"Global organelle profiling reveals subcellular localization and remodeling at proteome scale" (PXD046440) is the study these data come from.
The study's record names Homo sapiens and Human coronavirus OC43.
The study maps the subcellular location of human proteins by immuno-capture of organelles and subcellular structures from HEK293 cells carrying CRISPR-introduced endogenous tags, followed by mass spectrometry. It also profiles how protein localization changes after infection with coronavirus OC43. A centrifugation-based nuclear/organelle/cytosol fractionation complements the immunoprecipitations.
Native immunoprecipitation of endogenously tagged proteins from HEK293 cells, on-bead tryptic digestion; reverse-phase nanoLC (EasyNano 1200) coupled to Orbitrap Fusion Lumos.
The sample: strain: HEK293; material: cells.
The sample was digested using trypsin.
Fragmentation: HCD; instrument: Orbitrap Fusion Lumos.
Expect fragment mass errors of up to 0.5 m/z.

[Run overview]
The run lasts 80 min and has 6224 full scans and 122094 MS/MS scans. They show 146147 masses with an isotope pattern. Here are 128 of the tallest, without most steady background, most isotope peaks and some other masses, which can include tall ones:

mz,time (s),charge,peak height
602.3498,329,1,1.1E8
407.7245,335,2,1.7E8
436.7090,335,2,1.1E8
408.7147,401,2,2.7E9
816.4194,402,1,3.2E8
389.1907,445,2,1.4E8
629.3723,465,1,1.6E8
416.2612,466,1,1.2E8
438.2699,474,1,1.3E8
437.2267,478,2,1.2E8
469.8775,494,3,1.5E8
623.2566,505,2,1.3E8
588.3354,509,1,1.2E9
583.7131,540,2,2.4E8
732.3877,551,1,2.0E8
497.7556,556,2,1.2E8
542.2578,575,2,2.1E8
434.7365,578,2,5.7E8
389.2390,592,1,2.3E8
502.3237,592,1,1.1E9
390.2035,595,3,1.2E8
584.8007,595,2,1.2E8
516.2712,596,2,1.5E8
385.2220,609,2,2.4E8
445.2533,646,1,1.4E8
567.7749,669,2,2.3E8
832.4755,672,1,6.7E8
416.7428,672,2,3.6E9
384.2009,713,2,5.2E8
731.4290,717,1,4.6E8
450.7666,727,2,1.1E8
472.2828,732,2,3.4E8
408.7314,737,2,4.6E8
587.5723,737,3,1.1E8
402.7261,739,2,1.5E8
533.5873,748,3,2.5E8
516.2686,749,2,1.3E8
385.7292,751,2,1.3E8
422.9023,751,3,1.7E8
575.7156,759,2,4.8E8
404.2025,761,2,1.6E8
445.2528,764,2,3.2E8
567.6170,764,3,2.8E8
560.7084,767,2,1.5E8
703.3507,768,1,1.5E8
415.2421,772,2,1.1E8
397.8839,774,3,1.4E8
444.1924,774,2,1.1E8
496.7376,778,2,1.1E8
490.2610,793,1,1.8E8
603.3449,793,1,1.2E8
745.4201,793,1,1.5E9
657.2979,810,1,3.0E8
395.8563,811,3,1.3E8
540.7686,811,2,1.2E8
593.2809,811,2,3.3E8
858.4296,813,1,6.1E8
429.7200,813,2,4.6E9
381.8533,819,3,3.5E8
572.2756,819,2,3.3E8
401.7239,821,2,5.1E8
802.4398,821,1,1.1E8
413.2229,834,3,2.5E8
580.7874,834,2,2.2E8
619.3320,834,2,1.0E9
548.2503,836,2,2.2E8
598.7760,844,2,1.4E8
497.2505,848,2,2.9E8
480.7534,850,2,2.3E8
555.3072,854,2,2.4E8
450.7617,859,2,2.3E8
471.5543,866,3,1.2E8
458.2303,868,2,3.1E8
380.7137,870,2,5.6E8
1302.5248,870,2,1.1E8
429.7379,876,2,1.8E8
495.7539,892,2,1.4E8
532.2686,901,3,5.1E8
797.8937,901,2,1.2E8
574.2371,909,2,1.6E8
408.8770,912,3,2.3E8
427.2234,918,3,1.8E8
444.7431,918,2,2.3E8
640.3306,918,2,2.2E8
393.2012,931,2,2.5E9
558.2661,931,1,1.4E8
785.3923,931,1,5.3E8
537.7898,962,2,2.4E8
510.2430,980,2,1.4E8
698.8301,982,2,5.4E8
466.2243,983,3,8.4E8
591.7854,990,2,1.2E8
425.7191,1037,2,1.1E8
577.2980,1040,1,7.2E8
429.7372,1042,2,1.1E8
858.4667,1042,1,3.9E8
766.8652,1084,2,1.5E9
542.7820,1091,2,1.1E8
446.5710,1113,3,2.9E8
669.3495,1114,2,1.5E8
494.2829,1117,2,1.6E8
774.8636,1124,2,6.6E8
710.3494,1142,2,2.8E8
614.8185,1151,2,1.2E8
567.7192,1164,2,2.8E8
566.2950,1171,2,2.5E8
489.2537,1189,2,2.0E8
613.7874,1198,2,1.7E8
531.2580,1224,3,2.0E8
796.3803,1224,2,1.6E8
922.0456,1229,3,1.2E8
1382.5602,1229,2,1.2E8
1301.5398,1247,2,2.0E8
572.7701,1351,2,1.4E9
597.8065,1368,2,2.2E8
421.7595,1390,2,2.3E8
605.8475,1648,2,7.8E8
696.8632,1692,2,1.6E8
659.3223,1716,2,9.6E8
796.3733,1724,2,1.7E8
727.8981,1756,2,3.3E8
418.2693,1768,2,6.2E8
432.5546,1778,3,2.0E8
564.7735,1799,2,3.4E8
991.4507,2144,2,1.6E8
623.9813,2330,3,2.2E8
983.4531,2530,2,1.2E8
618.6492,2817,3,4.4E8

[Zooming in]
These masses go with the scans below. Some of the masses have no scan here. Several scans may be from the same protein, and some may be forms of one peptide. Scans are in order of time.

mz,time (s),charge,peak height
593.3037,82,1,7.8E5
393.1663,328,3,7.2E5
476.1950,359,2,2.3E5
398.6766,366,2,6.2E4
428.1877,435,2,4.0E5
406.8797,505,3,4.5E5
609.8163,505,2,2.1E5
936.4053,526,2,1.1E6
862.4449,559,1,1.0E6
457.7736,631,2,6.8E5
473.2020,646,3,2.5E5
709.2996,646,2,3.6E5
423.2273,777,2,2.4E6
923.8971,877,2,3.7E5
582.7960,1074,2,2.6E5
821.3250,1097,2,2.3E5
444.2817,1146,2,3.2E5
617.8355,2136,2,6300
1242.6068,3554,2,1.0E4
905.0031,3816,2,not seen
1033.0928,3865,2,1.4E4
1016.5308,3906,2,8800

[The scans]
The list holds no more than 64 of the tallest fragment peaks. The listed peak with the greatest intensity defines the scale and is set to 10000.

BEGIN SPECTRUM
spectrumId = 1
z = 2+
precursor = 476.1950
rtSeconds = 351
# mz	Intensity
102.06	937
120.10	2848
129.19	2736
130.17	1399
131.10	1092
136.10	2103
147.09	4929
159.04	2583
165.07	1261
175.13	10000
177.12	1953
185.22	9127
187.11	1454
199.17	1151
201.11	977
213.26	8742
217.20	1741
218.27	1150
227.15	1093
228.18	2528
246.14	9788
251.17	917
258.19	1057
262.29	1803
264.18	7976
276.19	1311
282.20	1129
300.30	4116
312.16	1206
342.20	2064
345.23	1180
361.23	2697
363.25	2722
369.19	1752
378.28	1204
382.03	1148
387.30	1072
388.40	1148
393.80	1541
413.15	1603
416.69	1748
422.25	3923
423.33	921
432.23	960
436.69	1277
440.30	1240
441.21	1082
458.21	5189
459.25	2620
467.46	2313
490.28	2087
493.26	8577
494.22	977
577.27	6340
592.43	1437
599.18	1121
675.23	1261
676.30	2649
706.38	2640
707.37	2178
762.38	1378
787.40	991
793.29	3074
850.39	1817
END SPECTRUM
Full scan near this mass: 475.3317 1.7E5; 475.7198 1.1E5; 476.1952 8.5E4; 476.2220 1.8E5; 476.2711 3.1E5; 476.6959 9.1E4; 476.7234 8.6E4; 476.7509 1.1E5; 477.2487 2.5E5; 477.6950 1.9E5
Peptide candidates:
#1 EDDVAC[Carbamidomethyl]SR, probability 99%
What each peak is:
- a1, 102.06
- y1, 175.13
- a2, 217.20
- b2-H2O, 227.15
- y2, 262.29
- b3-H2O, 342.20
- y3, 422.25
- y3 13C, 423.33
- p-H2O^2, 467.46
- y4, 493.26
- y4 13C, 494.22
- y5, 592.43
- y6, 707.37

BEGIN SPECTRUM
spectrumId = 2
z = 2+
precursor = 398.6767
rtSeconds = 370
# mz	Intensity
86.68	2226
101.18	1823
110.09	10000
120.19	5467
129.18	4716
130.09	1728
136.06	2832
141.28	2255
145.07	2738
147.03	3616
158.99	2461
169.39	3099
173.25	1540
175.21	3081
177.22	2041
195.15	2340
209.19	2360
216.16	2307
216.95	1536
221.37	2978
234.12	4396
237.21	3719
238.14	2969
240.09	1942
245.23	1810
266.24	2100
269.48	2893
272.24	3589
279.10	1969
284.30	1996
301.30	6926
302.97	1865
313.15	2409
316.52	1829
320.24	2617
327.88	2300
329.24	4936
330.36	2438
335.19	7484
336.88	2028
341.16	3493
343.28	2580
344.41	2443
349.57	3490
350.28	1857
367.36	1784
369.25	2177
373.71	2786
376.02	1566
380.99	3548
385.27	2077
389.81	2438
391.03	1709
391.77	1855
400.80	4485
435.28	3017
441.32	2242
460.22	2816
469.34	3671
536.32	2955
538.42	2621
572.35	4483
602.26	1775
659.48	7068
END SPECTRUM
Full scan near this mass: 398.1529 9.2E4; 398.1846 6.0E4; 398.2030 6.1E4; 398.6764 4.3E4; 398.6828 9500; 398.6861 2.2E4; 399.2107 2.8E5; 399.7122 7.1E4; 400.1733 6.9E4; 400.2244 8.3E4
Peptide candidates:
#1 DGFQDSK, probability 98%
What each peak is:
- F immonium, 120.19
- y1-H2O, 129.18
- a2, 145.07
- y1, 147.03
- y2-H2O, 216.16
- y2, 234.12
- b3, 320.24
- y6^2, 341.16
- p-H2O^2, 389.81

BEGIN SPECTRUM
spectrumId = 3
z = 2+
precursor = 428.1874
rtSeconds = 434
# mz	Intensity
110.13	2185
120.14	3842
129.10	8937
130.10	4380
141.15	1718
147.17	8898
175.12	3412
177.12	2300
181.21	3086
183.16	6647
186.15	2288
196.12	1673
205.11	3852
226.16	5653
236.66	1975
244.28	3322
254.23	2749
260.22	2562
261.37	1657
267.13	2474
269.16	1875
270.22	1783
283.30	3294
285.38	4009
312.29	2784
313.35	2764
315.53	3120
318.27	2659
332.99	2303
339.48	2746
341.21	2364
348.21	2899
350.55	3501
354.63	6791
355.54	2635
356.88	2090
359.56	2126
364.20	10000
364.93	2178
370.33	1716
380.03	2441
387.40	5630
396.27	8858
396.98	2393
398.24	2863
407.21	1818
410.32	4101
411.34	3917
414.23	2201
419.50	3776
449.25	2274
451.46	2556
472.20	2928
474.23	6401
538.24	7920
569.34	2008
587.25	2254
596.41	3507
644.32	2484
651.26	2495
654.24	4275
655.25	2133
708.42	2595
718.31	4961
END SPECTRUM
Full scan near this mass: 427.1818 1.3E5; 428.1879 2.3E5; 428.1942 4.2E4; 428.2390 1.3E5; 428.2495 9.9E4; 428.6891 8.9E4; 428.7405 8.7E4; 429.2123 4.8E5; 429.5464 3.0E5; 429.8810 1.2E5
Peptide candidates: unknown

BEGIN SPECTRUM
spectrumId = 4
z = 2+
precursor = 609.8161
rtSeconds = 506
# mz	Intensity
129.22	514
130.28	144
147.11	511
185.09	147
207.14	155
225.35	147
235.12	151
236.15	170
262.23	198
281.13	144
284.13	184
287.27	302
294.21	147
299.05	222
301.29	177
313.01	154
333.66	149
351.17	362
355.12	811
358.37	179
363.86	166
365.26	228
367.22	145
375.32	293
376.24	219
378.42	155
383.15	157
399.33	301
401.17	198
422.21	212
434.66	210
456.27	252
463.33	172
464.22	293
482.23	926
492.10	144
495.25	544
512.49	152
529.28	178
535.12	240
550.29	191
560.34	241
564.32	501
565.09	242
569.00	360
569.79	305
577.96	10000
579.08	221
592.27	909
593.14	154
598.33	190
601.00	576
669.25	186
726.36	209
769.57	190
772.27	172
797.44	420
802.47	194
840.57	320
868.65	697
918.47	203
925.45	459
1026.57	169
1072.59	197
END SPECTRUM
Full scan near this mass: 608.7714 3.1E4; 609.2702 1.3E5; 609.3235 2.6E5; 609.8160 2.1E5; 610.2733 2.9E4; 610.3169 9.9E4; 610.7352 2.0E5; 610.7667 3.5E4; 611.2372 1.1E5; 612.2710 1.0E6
Peptide candidates:
#1 LRGEAAAGAAGM[Oxidation]K, probability 99%
What each peak is:
- y1, 147.11
- y3, 351.17
- b8-NH3^2 or b8-H2O^2, 355.12
- y4, 422.21
- b4, 456.27
- p-H2O^2, 601.00
- b8, 726.36
- b9, 797.44
- a10, 840.57
- b11, 925.45

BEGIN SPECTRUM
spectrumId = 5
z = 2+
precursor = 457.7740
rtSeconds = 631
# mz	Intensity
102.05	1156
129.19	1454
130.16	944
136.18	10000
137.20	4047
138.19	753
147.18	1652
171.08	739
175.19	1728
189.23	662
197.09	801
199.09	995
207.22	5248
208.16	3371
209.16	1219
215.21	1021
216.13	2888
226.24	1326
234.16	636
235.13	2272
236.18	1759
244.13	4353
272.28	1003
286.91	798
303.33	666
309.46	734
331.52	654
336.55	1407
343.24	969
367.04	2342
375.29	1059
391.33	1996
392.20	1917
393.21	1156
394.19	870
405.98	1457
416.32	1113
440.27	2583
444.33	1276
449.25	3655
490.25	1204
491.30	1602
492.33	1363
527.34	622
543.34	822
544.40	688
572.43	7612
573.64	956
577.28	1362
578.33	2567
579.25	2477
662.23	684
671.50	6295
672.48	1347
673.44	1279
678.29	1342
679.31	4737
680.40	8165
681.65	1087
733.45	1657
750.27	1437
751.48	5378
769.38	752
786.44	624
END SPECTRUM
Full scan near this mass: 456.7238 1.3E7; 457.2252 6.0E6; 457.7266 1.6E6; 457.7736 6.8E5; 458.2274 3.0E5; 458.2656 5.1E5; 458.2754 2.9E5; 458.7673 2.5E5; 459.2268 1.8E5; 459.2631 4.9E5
Peptide candidates:
#1 NEVGVLRK, probability 90%
What each peak is:
- y1-H2O, 129.19
- y1, 147.18
- a2, 216.13
- b2-H2O, 226.24
- b2, 244.13
- y5^2, 286.91
- y2, 303.33
- y6^2, 336.55
- b3, 343.24
- y3, 416.32
- y5, 572.43
- y6, 671.50
- y6 13C, 672.48
- b7-NH3, 751.48

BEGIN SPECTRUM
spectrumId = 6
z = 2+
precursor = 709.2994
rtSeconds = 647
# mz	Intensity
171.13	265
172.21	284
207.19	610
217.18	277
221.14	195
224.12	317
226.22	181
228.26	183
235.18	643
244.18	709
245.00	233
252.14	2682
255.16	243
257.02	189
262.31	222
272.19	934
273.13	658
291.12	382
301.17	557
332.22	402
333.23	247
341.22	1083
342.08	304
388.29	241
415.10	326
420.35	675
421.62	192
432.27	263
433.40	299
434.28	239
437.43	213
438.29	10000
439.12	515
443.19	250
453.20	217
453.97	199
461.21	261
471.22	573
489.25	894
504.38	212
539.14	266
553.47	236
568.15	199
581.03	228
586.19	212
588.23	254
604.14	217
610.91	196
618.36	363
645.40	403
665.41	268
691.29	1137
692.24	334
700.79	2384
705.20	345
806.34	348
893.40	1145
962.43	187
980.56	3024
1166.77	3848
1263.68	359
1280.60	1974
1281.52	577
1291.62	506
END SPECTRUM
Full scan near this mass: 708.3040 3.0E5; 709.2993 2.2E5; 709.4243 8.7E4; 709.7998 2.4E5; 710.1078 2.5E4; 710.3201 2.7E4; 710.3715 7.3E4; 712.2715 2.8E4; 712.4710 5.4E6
Peptide candidates:
#1 HNWSSTSEGC[Carbamidomethyl]PR, probability 99%
What each peak is:
- a2, 224.12
- b2-NH3, 235.18
- b2, 252.14
- y2-NH3, 255.16
- y2, 272.19
- b3-H2O, 420.35
- y3, 432.27
- b3, 438.29
- b3 13C, 439.12
- y4-H2O, 471.22
- y4, 489.25
- y5, 618.36
- y7, 806.34
- y8, 893.40
- y9-H2O, 962.43
- y9, 980.56
- y10, 1166.77
- y11, 1280.60
- y11 13C, 1281.52

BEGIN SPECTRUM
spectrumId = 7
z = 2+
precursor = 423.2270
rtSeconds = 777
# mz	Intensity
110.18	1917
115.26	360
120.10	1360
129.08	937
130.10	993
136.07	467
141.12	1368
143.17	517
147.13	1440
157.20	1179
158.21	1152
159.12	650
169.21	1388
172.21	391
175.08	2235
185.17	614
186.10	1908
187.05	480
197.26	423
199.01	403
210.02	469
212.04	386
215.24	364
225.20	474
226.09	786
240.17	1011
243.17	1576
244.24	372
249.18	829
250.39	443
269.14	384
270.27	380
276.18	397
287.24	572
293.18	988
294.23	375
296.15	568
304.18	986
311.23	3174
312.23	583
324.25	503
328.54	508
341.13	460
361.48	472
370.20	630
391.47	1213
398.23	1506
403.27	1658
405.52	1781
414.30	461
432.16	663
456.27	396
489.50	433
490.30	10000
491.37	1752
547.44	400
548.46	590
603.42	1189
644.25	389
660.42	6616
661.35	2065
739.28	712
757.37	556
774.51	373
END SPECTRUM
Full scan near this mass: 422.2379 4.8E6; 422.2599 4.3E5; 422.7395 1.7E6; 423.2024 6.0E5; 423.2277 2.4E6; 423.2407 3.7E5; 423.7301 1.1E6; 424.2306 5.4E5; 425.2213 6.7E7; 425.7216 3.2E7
Peptide candidates:
#1 ANGLSVER, probability 99%
What each peak is:
- y1-H2O, 157.20
- b2-NH3, 169.21
- y1, 175.08
- b2, 186.10
- a3, 215.24
- b3-H2O, 225.20
- b3-NH3, 226.09
- b3, 243.17
- y2-NH3, 287.24
- y2, 304.18
- y3, 403.27
- p-H2O^2, 414.30
- y4, 490.30
- y4 13C, 491.37
- y5, 603.42
- y6, 660.42
- y6 13C, 661.35
- y7-NH3, 757.37
- y7, 774.51

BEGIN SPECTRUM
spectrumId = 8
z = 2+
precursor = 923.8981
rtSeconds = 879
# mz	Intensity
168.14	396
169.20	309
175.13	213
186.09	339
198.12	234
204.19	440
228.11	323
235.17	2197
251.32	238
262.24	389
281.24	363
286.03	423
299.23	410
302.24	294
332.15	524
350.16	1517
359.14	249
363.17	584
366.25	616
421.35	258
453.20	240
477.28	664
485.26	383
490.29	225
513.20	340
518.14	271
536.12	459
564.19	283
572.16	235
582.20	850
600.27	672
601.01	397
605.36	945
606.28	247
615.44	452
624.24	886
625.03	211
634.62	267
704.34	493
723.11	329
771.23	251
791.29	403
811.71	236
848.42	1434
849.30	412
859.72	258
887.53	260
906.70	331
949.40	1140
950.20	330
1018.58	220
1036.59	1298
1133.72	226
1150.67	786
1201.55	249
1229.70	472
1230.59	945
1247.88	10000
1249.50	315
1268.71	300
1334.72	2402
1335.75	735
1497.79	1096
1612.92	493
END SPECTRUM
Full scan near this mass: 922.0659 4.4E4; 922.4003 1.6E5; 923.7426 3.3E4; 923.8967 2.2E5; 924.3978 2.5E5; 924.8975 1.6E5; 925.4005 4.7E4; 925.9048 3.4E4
Peptide candidates:
#1 M[Oxidation]SDYSPNSTGSVQNTSR, probability 99%
What each peak is:
- y1, 175.13
- b2, 235.17
- y2, 262.24
- b3-H2O, 332.15
- b3, 350.16
- y3, 363.17
- y4, 477.28
- a4, 485.26
- b4, 513.20
- b5-H2O, 582.20
- b5, 600.27
- y5, 605.36
- y5 13C, 606.28
- y12^2, 624.24
- y6, 704.34
- y8, 848.42
- y8 13C, 849.30
- y9, 949.40
- y10-H2O, 1018.58
- y10, 1036.59
- y11, 1150.67
- y12-H2O, 1229.70
- y12-NH3, 1230.59
- y12, 1247.88
- y13, 1334.72
- y13 13C, 1335.75
- y14, 1497.79
- y15, 1612.92

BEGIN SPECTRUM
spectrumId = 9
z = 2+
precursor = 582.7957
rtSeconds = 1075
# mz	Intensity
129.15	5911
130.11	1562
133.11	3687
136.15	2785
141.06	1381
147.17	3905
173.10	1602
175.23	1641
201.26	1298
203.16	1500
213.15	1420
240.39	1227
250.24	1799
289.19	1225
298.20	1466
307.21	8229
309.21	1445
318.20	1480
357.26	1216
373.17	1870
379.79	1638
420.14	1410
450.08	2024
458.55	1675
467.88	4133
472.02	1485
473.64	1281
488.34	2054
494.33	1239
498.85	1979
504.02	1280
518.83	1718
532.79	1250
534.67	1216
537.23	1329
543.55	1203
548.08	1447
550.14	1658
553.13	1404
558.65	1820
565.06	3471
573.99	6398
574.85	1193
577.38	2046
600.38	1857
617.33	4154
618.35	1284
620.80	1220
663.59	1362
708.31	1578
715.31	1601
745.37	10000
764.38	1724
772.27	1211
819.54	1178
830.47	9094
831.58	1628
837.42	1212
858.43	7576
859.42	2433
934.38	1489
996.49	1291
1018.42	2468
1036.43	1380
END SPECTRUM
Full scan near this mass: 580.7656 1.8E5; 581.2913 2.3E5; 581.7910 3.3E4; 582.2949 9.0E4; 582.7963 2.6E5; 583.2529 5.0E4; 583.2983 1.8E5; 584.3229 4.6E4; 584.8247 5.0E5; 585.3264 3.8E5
Peptide candidates:
#1 RLSMEQIC[Carbamidomethyl]K, probability 99%
What each peak is:
- a1, 129.15
- y1, 147.17
- y2-H2O, 289.19
- y2, 307.21
- b3, 357.26
- y3, 420.14
- b4, 488.34
- p-H2O^2, 573.99
- b5-NH3, 600.38
- b5, 617.33
- b5 13C, 618.35
- b6, 745.37
- b7, 858.43
- b7 13C, 859.42
- b8, 1018.42

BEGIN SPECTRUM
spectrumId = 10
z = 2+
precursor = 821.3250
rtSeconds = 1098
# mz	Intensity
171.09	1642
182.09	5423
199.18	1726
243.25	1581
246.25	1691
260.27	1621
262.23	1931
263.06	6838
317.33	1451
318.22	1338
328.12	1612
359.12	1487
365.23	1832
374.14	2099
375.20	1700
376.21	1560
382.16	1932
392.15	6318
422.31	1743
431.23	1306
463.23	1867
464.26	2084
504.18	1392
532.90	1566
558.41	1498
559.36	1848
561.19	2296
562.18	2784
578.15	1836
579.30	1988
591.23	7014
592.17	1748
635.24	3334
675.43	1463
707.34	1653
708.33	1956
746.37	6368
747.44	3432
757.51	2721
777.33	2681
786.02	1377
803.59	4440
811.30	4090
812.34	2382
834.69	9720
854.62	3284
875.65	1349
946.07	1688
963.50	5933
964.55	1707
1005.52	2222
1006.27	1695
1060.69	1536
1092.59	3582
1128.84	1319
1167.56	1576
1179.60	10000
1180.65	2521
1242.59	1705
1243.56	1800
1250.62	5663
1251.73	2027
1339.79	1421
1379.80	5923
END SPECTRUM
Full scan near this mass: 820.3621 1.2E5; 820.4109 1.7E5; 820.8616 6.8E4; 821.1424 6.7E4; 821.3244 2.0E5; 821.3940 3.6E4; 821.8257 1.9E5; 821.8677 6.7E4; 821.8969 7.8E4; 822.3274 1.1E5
Peptide candidates:
#1 DM[Oxidation]EASEEGWSQNSR, probability 99%
What each peak is:
- y2, 262.23
- b2, 263.06
- b3-H2O, 374.14
- b3, 392.15
- b4, 463.23
- y4, 504.18
- y5, 591.23
- y5 13C, 592.17
- y6, 777.33
- y7, 834.69
- y8, 963.50
- y8 13C, 964.55
- y9, 1092.59
- y10, 1179.60
- y10 13C, 1180.65
- y11, 1250.62
- y11 13C, 1251.73
- y12, 1379.80

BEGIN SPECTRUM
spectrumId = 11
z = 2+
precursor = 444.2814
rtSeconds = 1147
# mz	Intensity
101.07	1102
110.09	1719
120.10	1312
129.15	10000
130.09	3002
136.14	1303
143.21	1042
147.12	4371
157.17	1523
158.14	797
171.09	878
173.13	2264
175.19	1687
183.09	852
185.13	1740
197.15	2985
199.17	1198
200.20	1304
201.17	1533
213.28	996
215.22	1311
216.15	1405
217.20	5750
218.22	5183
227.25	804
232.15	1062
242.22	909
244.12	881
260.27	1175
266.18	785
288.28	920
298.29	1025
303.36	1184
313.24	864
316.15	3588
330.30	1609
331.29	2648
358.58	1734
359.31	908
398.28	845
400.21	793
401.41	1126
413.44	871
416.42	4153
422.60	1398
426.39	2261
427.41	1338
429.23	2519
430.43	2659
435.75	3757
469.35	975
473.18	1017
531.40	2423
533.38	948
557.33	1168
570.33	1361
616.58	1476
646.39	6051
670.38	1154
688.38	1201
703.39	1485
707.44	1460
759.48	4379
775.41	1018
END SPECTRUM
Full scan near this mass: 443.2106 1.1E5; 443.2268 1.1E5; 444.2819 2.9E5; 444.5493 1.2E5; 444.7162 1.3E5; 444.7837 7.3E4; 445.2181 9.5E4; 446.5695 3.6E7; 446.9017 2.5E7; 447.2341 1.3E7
Peptide candidates:
#1 KITDVLAK, probability 90%
What each peak is:
- a1, 101.07
- y1-H2O, 129.15
- y1, 147.12
- y2-H2O, 200.20
- y2-NH3, 201.17
- y2, 218.22
- b2, 242.22
- y3-H2O, 313.24
- y3, 331.29
- y4, 430.43
- p-H2O^2, 435.75
- b5, 557.33
- y6, 646.39
- b6, 670.38
- y7, 759.48

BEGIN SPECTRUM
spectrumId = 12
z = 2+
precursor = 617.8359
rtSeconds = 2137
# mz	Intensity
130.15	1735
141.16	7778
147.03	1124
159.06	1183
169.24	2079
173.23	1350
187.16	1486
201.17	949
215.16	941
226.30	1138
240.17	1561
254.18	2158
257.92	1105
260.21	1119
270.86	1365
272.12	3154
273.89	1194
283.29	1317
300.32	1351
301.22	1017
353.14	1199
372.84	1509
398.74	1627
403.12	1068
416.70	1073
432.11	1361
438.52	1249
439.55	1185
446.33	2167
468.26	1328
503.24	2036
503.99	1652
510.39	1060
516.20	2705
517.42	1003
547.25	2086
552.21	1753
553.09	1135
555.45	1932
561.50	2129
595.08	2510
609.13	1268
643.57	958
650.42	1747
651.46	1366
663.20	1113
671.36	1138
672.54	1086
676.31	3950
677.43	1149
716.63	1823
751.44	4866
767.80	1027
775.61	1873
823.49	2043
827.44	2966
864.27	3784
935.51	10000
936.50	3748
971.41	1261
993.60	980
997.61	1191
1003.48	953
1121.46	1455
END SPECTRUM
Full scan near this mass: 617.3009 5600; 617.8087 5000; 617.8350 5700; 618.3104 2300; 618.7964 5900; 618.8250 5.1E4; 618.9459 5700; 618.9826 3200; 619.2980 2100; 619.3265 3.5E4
Peptide candidates:
#1 SVIAPSLEQYK, probability 99%
What each peak is:
- y1-NH3, 130.15
- y1, 147.03
- a2, 159.06
- b2-H2O, 169.24
- b2, 187.16
- a3, 272.12
- b3, 300.32
- b4-H2O, 353.14
- b5, 468.26
- b6, 555.45
- p-H2O^2, 609.13
- b7-H2O, 650.42
- y7, 864.27
- y8, 935.51
- y8 13C, 936.50

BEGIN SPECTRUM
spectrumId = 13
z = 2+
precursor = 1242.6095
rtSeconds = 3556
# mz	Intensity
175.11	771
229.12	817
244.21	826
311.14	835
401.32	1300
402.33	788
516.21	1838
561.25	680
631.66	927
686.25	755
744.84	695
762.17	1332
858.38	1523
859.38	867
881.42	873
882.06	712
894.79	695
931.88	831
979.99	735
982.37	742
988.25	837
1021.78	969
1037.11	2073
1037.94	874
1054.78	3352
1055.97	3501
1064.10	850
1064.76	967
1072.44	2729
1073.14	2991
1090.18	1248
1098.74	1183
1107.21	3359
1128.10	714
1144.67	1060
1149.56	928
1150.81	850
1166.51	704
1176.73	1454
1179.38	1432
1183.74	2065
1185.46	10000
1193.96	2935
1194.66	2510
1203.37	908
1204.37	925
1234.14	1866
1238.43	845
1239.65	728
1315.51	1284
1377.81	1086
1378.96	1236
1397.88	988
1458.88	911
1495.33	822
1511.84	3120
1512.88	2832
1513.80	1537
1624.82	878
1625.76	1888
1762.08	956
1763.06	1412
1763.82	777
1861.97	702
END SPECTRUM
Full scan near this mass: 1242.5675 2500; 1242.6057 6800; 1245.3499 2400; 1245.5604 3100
Peptide candidates:
#1 S[Phospho]SSAPNVHINTIEPVNIDDLIR, probability 75%
#2 SSS[Phospho]APNVHINTIEPVNIDDLIR, probability 15%
#3 SS[Phospho]SAPNVHINTIEPVNIDDLIR, probability 5%
Positional isomers that this scan does not fully resolve.
What each peak is (first sequence):
- y1, 175.11
- b3-H3PO4, 244.21
- y3, 401.32
- y4, 516.21
- y7, 858.38
- y7 13C, 859.38
- y15^2, 881.42
- y17^2, 988.25
- y9, 1054.78
- y19^2, 1072.44
- y10-NH3, 1166.51
- y10, 1183.74
- p-H3PO4^2, 1193.96
- y12, 1397.88
- y13, 1511.84
- y13 13C, 1512.88
- y14, 1624.82
- y15, 1762.08

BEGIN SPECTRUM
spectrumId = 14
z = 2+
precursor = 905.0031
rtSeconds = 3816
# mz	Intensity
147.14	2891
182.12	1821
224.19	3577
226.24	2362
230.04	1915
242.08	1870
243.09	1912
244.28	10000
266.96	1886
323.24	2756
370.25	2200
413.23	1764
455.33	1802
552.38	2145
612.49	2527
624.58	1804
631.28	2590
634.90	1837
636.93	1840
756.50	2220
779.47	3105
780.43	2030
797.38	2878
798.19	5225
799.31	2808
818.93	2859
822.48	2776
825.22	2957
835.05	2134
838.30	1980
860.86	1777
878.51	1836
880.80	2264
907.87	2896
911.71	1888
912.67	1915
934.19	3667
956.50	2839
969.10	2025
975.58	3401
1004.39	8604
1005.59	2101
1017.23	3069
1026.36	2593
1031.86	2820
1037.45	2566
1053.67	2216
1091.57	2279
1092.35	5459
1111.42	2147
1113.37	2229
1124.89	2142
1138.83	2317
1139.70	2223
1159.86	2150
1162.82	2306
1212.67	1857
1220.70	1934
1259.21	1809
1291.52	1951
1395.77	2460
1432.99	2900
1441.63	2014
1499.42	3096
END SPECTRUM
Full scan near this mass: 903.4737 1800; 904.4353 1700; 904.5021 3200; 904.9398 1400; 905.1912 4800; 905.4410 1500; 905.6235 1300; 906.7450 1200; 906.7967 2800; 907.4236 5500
Peptide candidates:
#1 QAIGWNIN[Deamidated]IPALLQEK, probability 15%
#2 QAIGWNINIPALLQEK as its M+1 isotope, probability 15%
#3 QAIGWNINIPALLQ[Deamidated]EK, probability 10%
#4 none of these, probability 60%
What each peak is (first sequence):
- y1, 147.14
- b2-H2O, 182.12
- b4, 370.25
- y7, 798.19
- y7 13C, 799.31
- y9, 1026.36

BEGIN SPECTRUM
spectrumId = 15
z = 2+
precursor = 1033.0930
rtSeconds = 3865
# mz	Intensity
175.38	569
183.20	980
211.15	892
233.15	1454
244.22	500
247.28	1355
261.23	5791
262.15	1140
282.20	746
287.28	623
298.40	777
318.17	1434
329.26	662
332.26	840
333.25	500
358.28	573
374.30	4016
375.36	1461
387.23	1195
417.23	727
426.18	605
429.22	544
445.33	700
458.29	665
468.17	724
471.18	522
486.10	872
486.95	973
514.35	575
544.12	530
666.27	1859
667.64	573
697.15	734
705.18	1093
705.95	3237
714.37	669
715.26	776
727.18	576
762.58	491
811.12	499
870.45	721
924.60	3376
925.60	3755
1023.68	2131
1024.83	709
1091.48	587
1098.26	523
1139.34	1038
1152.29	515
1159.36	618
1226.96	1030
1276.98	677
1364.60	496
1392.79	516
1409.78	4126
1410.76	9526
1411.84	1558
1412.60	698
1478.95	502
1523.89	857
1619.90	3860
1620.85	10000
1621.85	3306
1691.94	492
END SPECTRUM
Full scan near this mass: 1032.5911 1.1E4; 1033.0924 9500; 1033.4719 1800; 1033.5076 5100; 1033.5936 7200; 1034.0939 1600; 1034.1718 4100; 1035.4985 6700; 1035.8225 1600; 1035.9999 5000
Peptide candidates:
#1 LFLAPLPSSDVPLGQ[Deamidated]QLLR, probability 45%
#2 LFLAPLPSSDVPLGQQ[Deamidated]LLR, probability 40%
#3 none of these, probability 15%
Positional isomers that this scan does not fully resolve.
What each peak is (first sequence):
- a2, 233.15
- b2-NH3, 244.22
- b2, 261.23
- b3, 374.30
- b3 13C, 375.36
- a4, 417.23
- b4, 445.33
- a5, 514.35
- y13^2, 705.95
- y14^2, 762.58
- y15^2, 811.12
- y8, 925.60
- b10-H2O, 1023.68
- b10-H2O 13C, 1024.83
- y13-H2O, 1392.79
- y13, 1410.76
- y13 13C, 1411.84
- y14, 1523.89
- y15, 1620.85
- y15 13C, 1621.85
- y16, 1691.94

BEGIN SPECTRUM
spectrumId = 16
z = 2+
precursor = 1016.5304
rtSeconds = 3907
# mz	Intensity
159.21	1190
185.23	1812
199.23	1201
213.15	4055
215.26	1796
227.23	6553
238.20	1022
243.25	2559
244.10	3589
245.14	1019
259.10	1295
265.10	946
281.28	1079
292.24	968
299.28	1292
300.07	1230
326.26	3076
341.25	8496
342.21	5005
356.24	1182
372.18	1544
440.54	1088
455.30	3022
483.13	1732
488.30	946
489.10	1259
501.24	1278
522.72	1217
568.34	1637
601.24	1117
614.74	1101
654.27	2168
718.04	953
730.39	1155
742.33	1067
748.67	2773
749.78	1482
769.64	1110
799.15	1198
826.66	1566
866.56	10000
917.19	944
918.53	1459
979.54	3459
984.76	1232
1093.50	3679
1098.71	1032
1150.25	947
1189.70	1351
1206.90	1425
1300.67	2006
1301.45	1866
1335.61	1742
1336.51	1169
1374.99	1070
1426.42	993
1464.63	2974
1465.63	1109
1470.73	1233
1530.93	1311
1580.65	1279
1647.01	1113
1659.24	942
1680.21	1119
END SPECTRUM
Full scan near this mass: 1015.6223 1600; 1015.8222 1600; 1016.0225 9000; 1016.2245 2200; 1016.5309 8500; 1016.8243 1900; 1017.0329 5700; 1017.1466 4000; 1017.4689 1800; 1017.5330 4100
Peptide candidates:
#1 LVIELEELNLPDSC[Carbamidomethyl]FLK, probability 90%
What each peak is:
- a2, 185.23
- b2, 213.15
- y2-NH3, 243.25
- b3, 326.26
- b4, 455.30
- b5, 568.34
- y5, 654.27
- y7, 866.56
- y8, 979.54
- y9, 1093.50
- y11, 1335.61
- y11 13C, 1336.51
- y12, 1464.63
- y12 13C, 1465.63

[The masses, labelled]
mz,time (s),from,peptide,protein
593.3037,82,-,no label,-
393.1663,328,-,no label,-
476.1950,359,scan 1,EDDVAC[Carbamidomethyl]SR,TATDN2
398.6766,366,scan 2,DGFQDSK,SIK3
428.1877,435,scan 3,no label,-
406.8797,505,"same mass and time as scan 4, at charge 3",LRGEAAAGAAGM[Oxidation]K,KLC3
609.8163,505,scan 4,LRGEAAAGAAGM[Oxidation]K,KLC3
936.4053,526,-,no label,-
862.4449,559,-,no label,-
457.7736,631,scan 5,NEVGVLRK,BRAF
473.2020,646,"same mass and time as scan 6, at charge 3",HNWSSTSEGC[Carbamidomethyl]PR,TATDN2
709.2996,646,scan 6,HNWSSTSEGC[Carbamidomethyl]PR,TATDN2
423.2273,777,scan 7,ANGLSVER,AGAP3
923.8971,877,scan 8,M[Oxidation]SDYSPNSTGSVQNTSR,TATDN2
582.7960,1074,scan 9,RLSMEQIC[Carbamidomethyl]K,SIK3
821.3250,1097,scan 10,DM[Oxidation]EASEEGWSQNSR,TATDN2
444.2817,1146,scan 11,KITDVLAK,CMSS1
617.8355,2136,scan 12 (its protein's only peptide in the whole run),SVIAPSLEQYK,PMCH (rests on one peptide)
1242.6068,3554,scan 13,S[Phospho]SSAPNVHINTIEPVNIDDLIR (site uncertain),BRAF
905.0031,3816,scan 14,QAIGWNIN[Deamidated]IPALLQEK (only a guess),"WDR37, if the peptide is right"
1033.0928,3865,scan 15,LFLAPLPSSDVPLGQ[Deamidated]QLLR (site uncertain),AGAP3
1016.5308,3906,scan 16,LVIELEELNLPDSC[Carbamidomethyl]FLK,CMSS1

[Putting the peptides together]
- Scans 1, 6, 8 and 10: 4 peptides of 3'-5' RNA nuclease TATDN2 (TATDN2, Q93075). These scans cover residues 10-21, 60-67 and 416-446 of its 761 residues.
- Scans 2 and 9: 2 peptides of Serine/threonine-protein kinase SIK3 (SIK3, Q9Y2K2). These scans cover residues 305-313 and 1106-1112 of its 1321 residues.
- Scans 5 and 13: 2 peptides of Serine/threonine-protein kinase B-raf (BRAF, P15056). These scans cover residues 363-384 and 500-507 of its 766 residues.
- Scans 7 and 15: 2 peptides of Arf-GAP with GTPase, ANK repeat and PH domain-containing protein 3 (AGAP3, Q96P47). These scans cover residues 446-453 and 737-755 of its 875 residues.
- Scans 11 and 16: 2 peptides of Protein CMSS1 (CMSS1, Q9BQ75). These scans cover residues 77-84 and 108-124 of its 279 residues.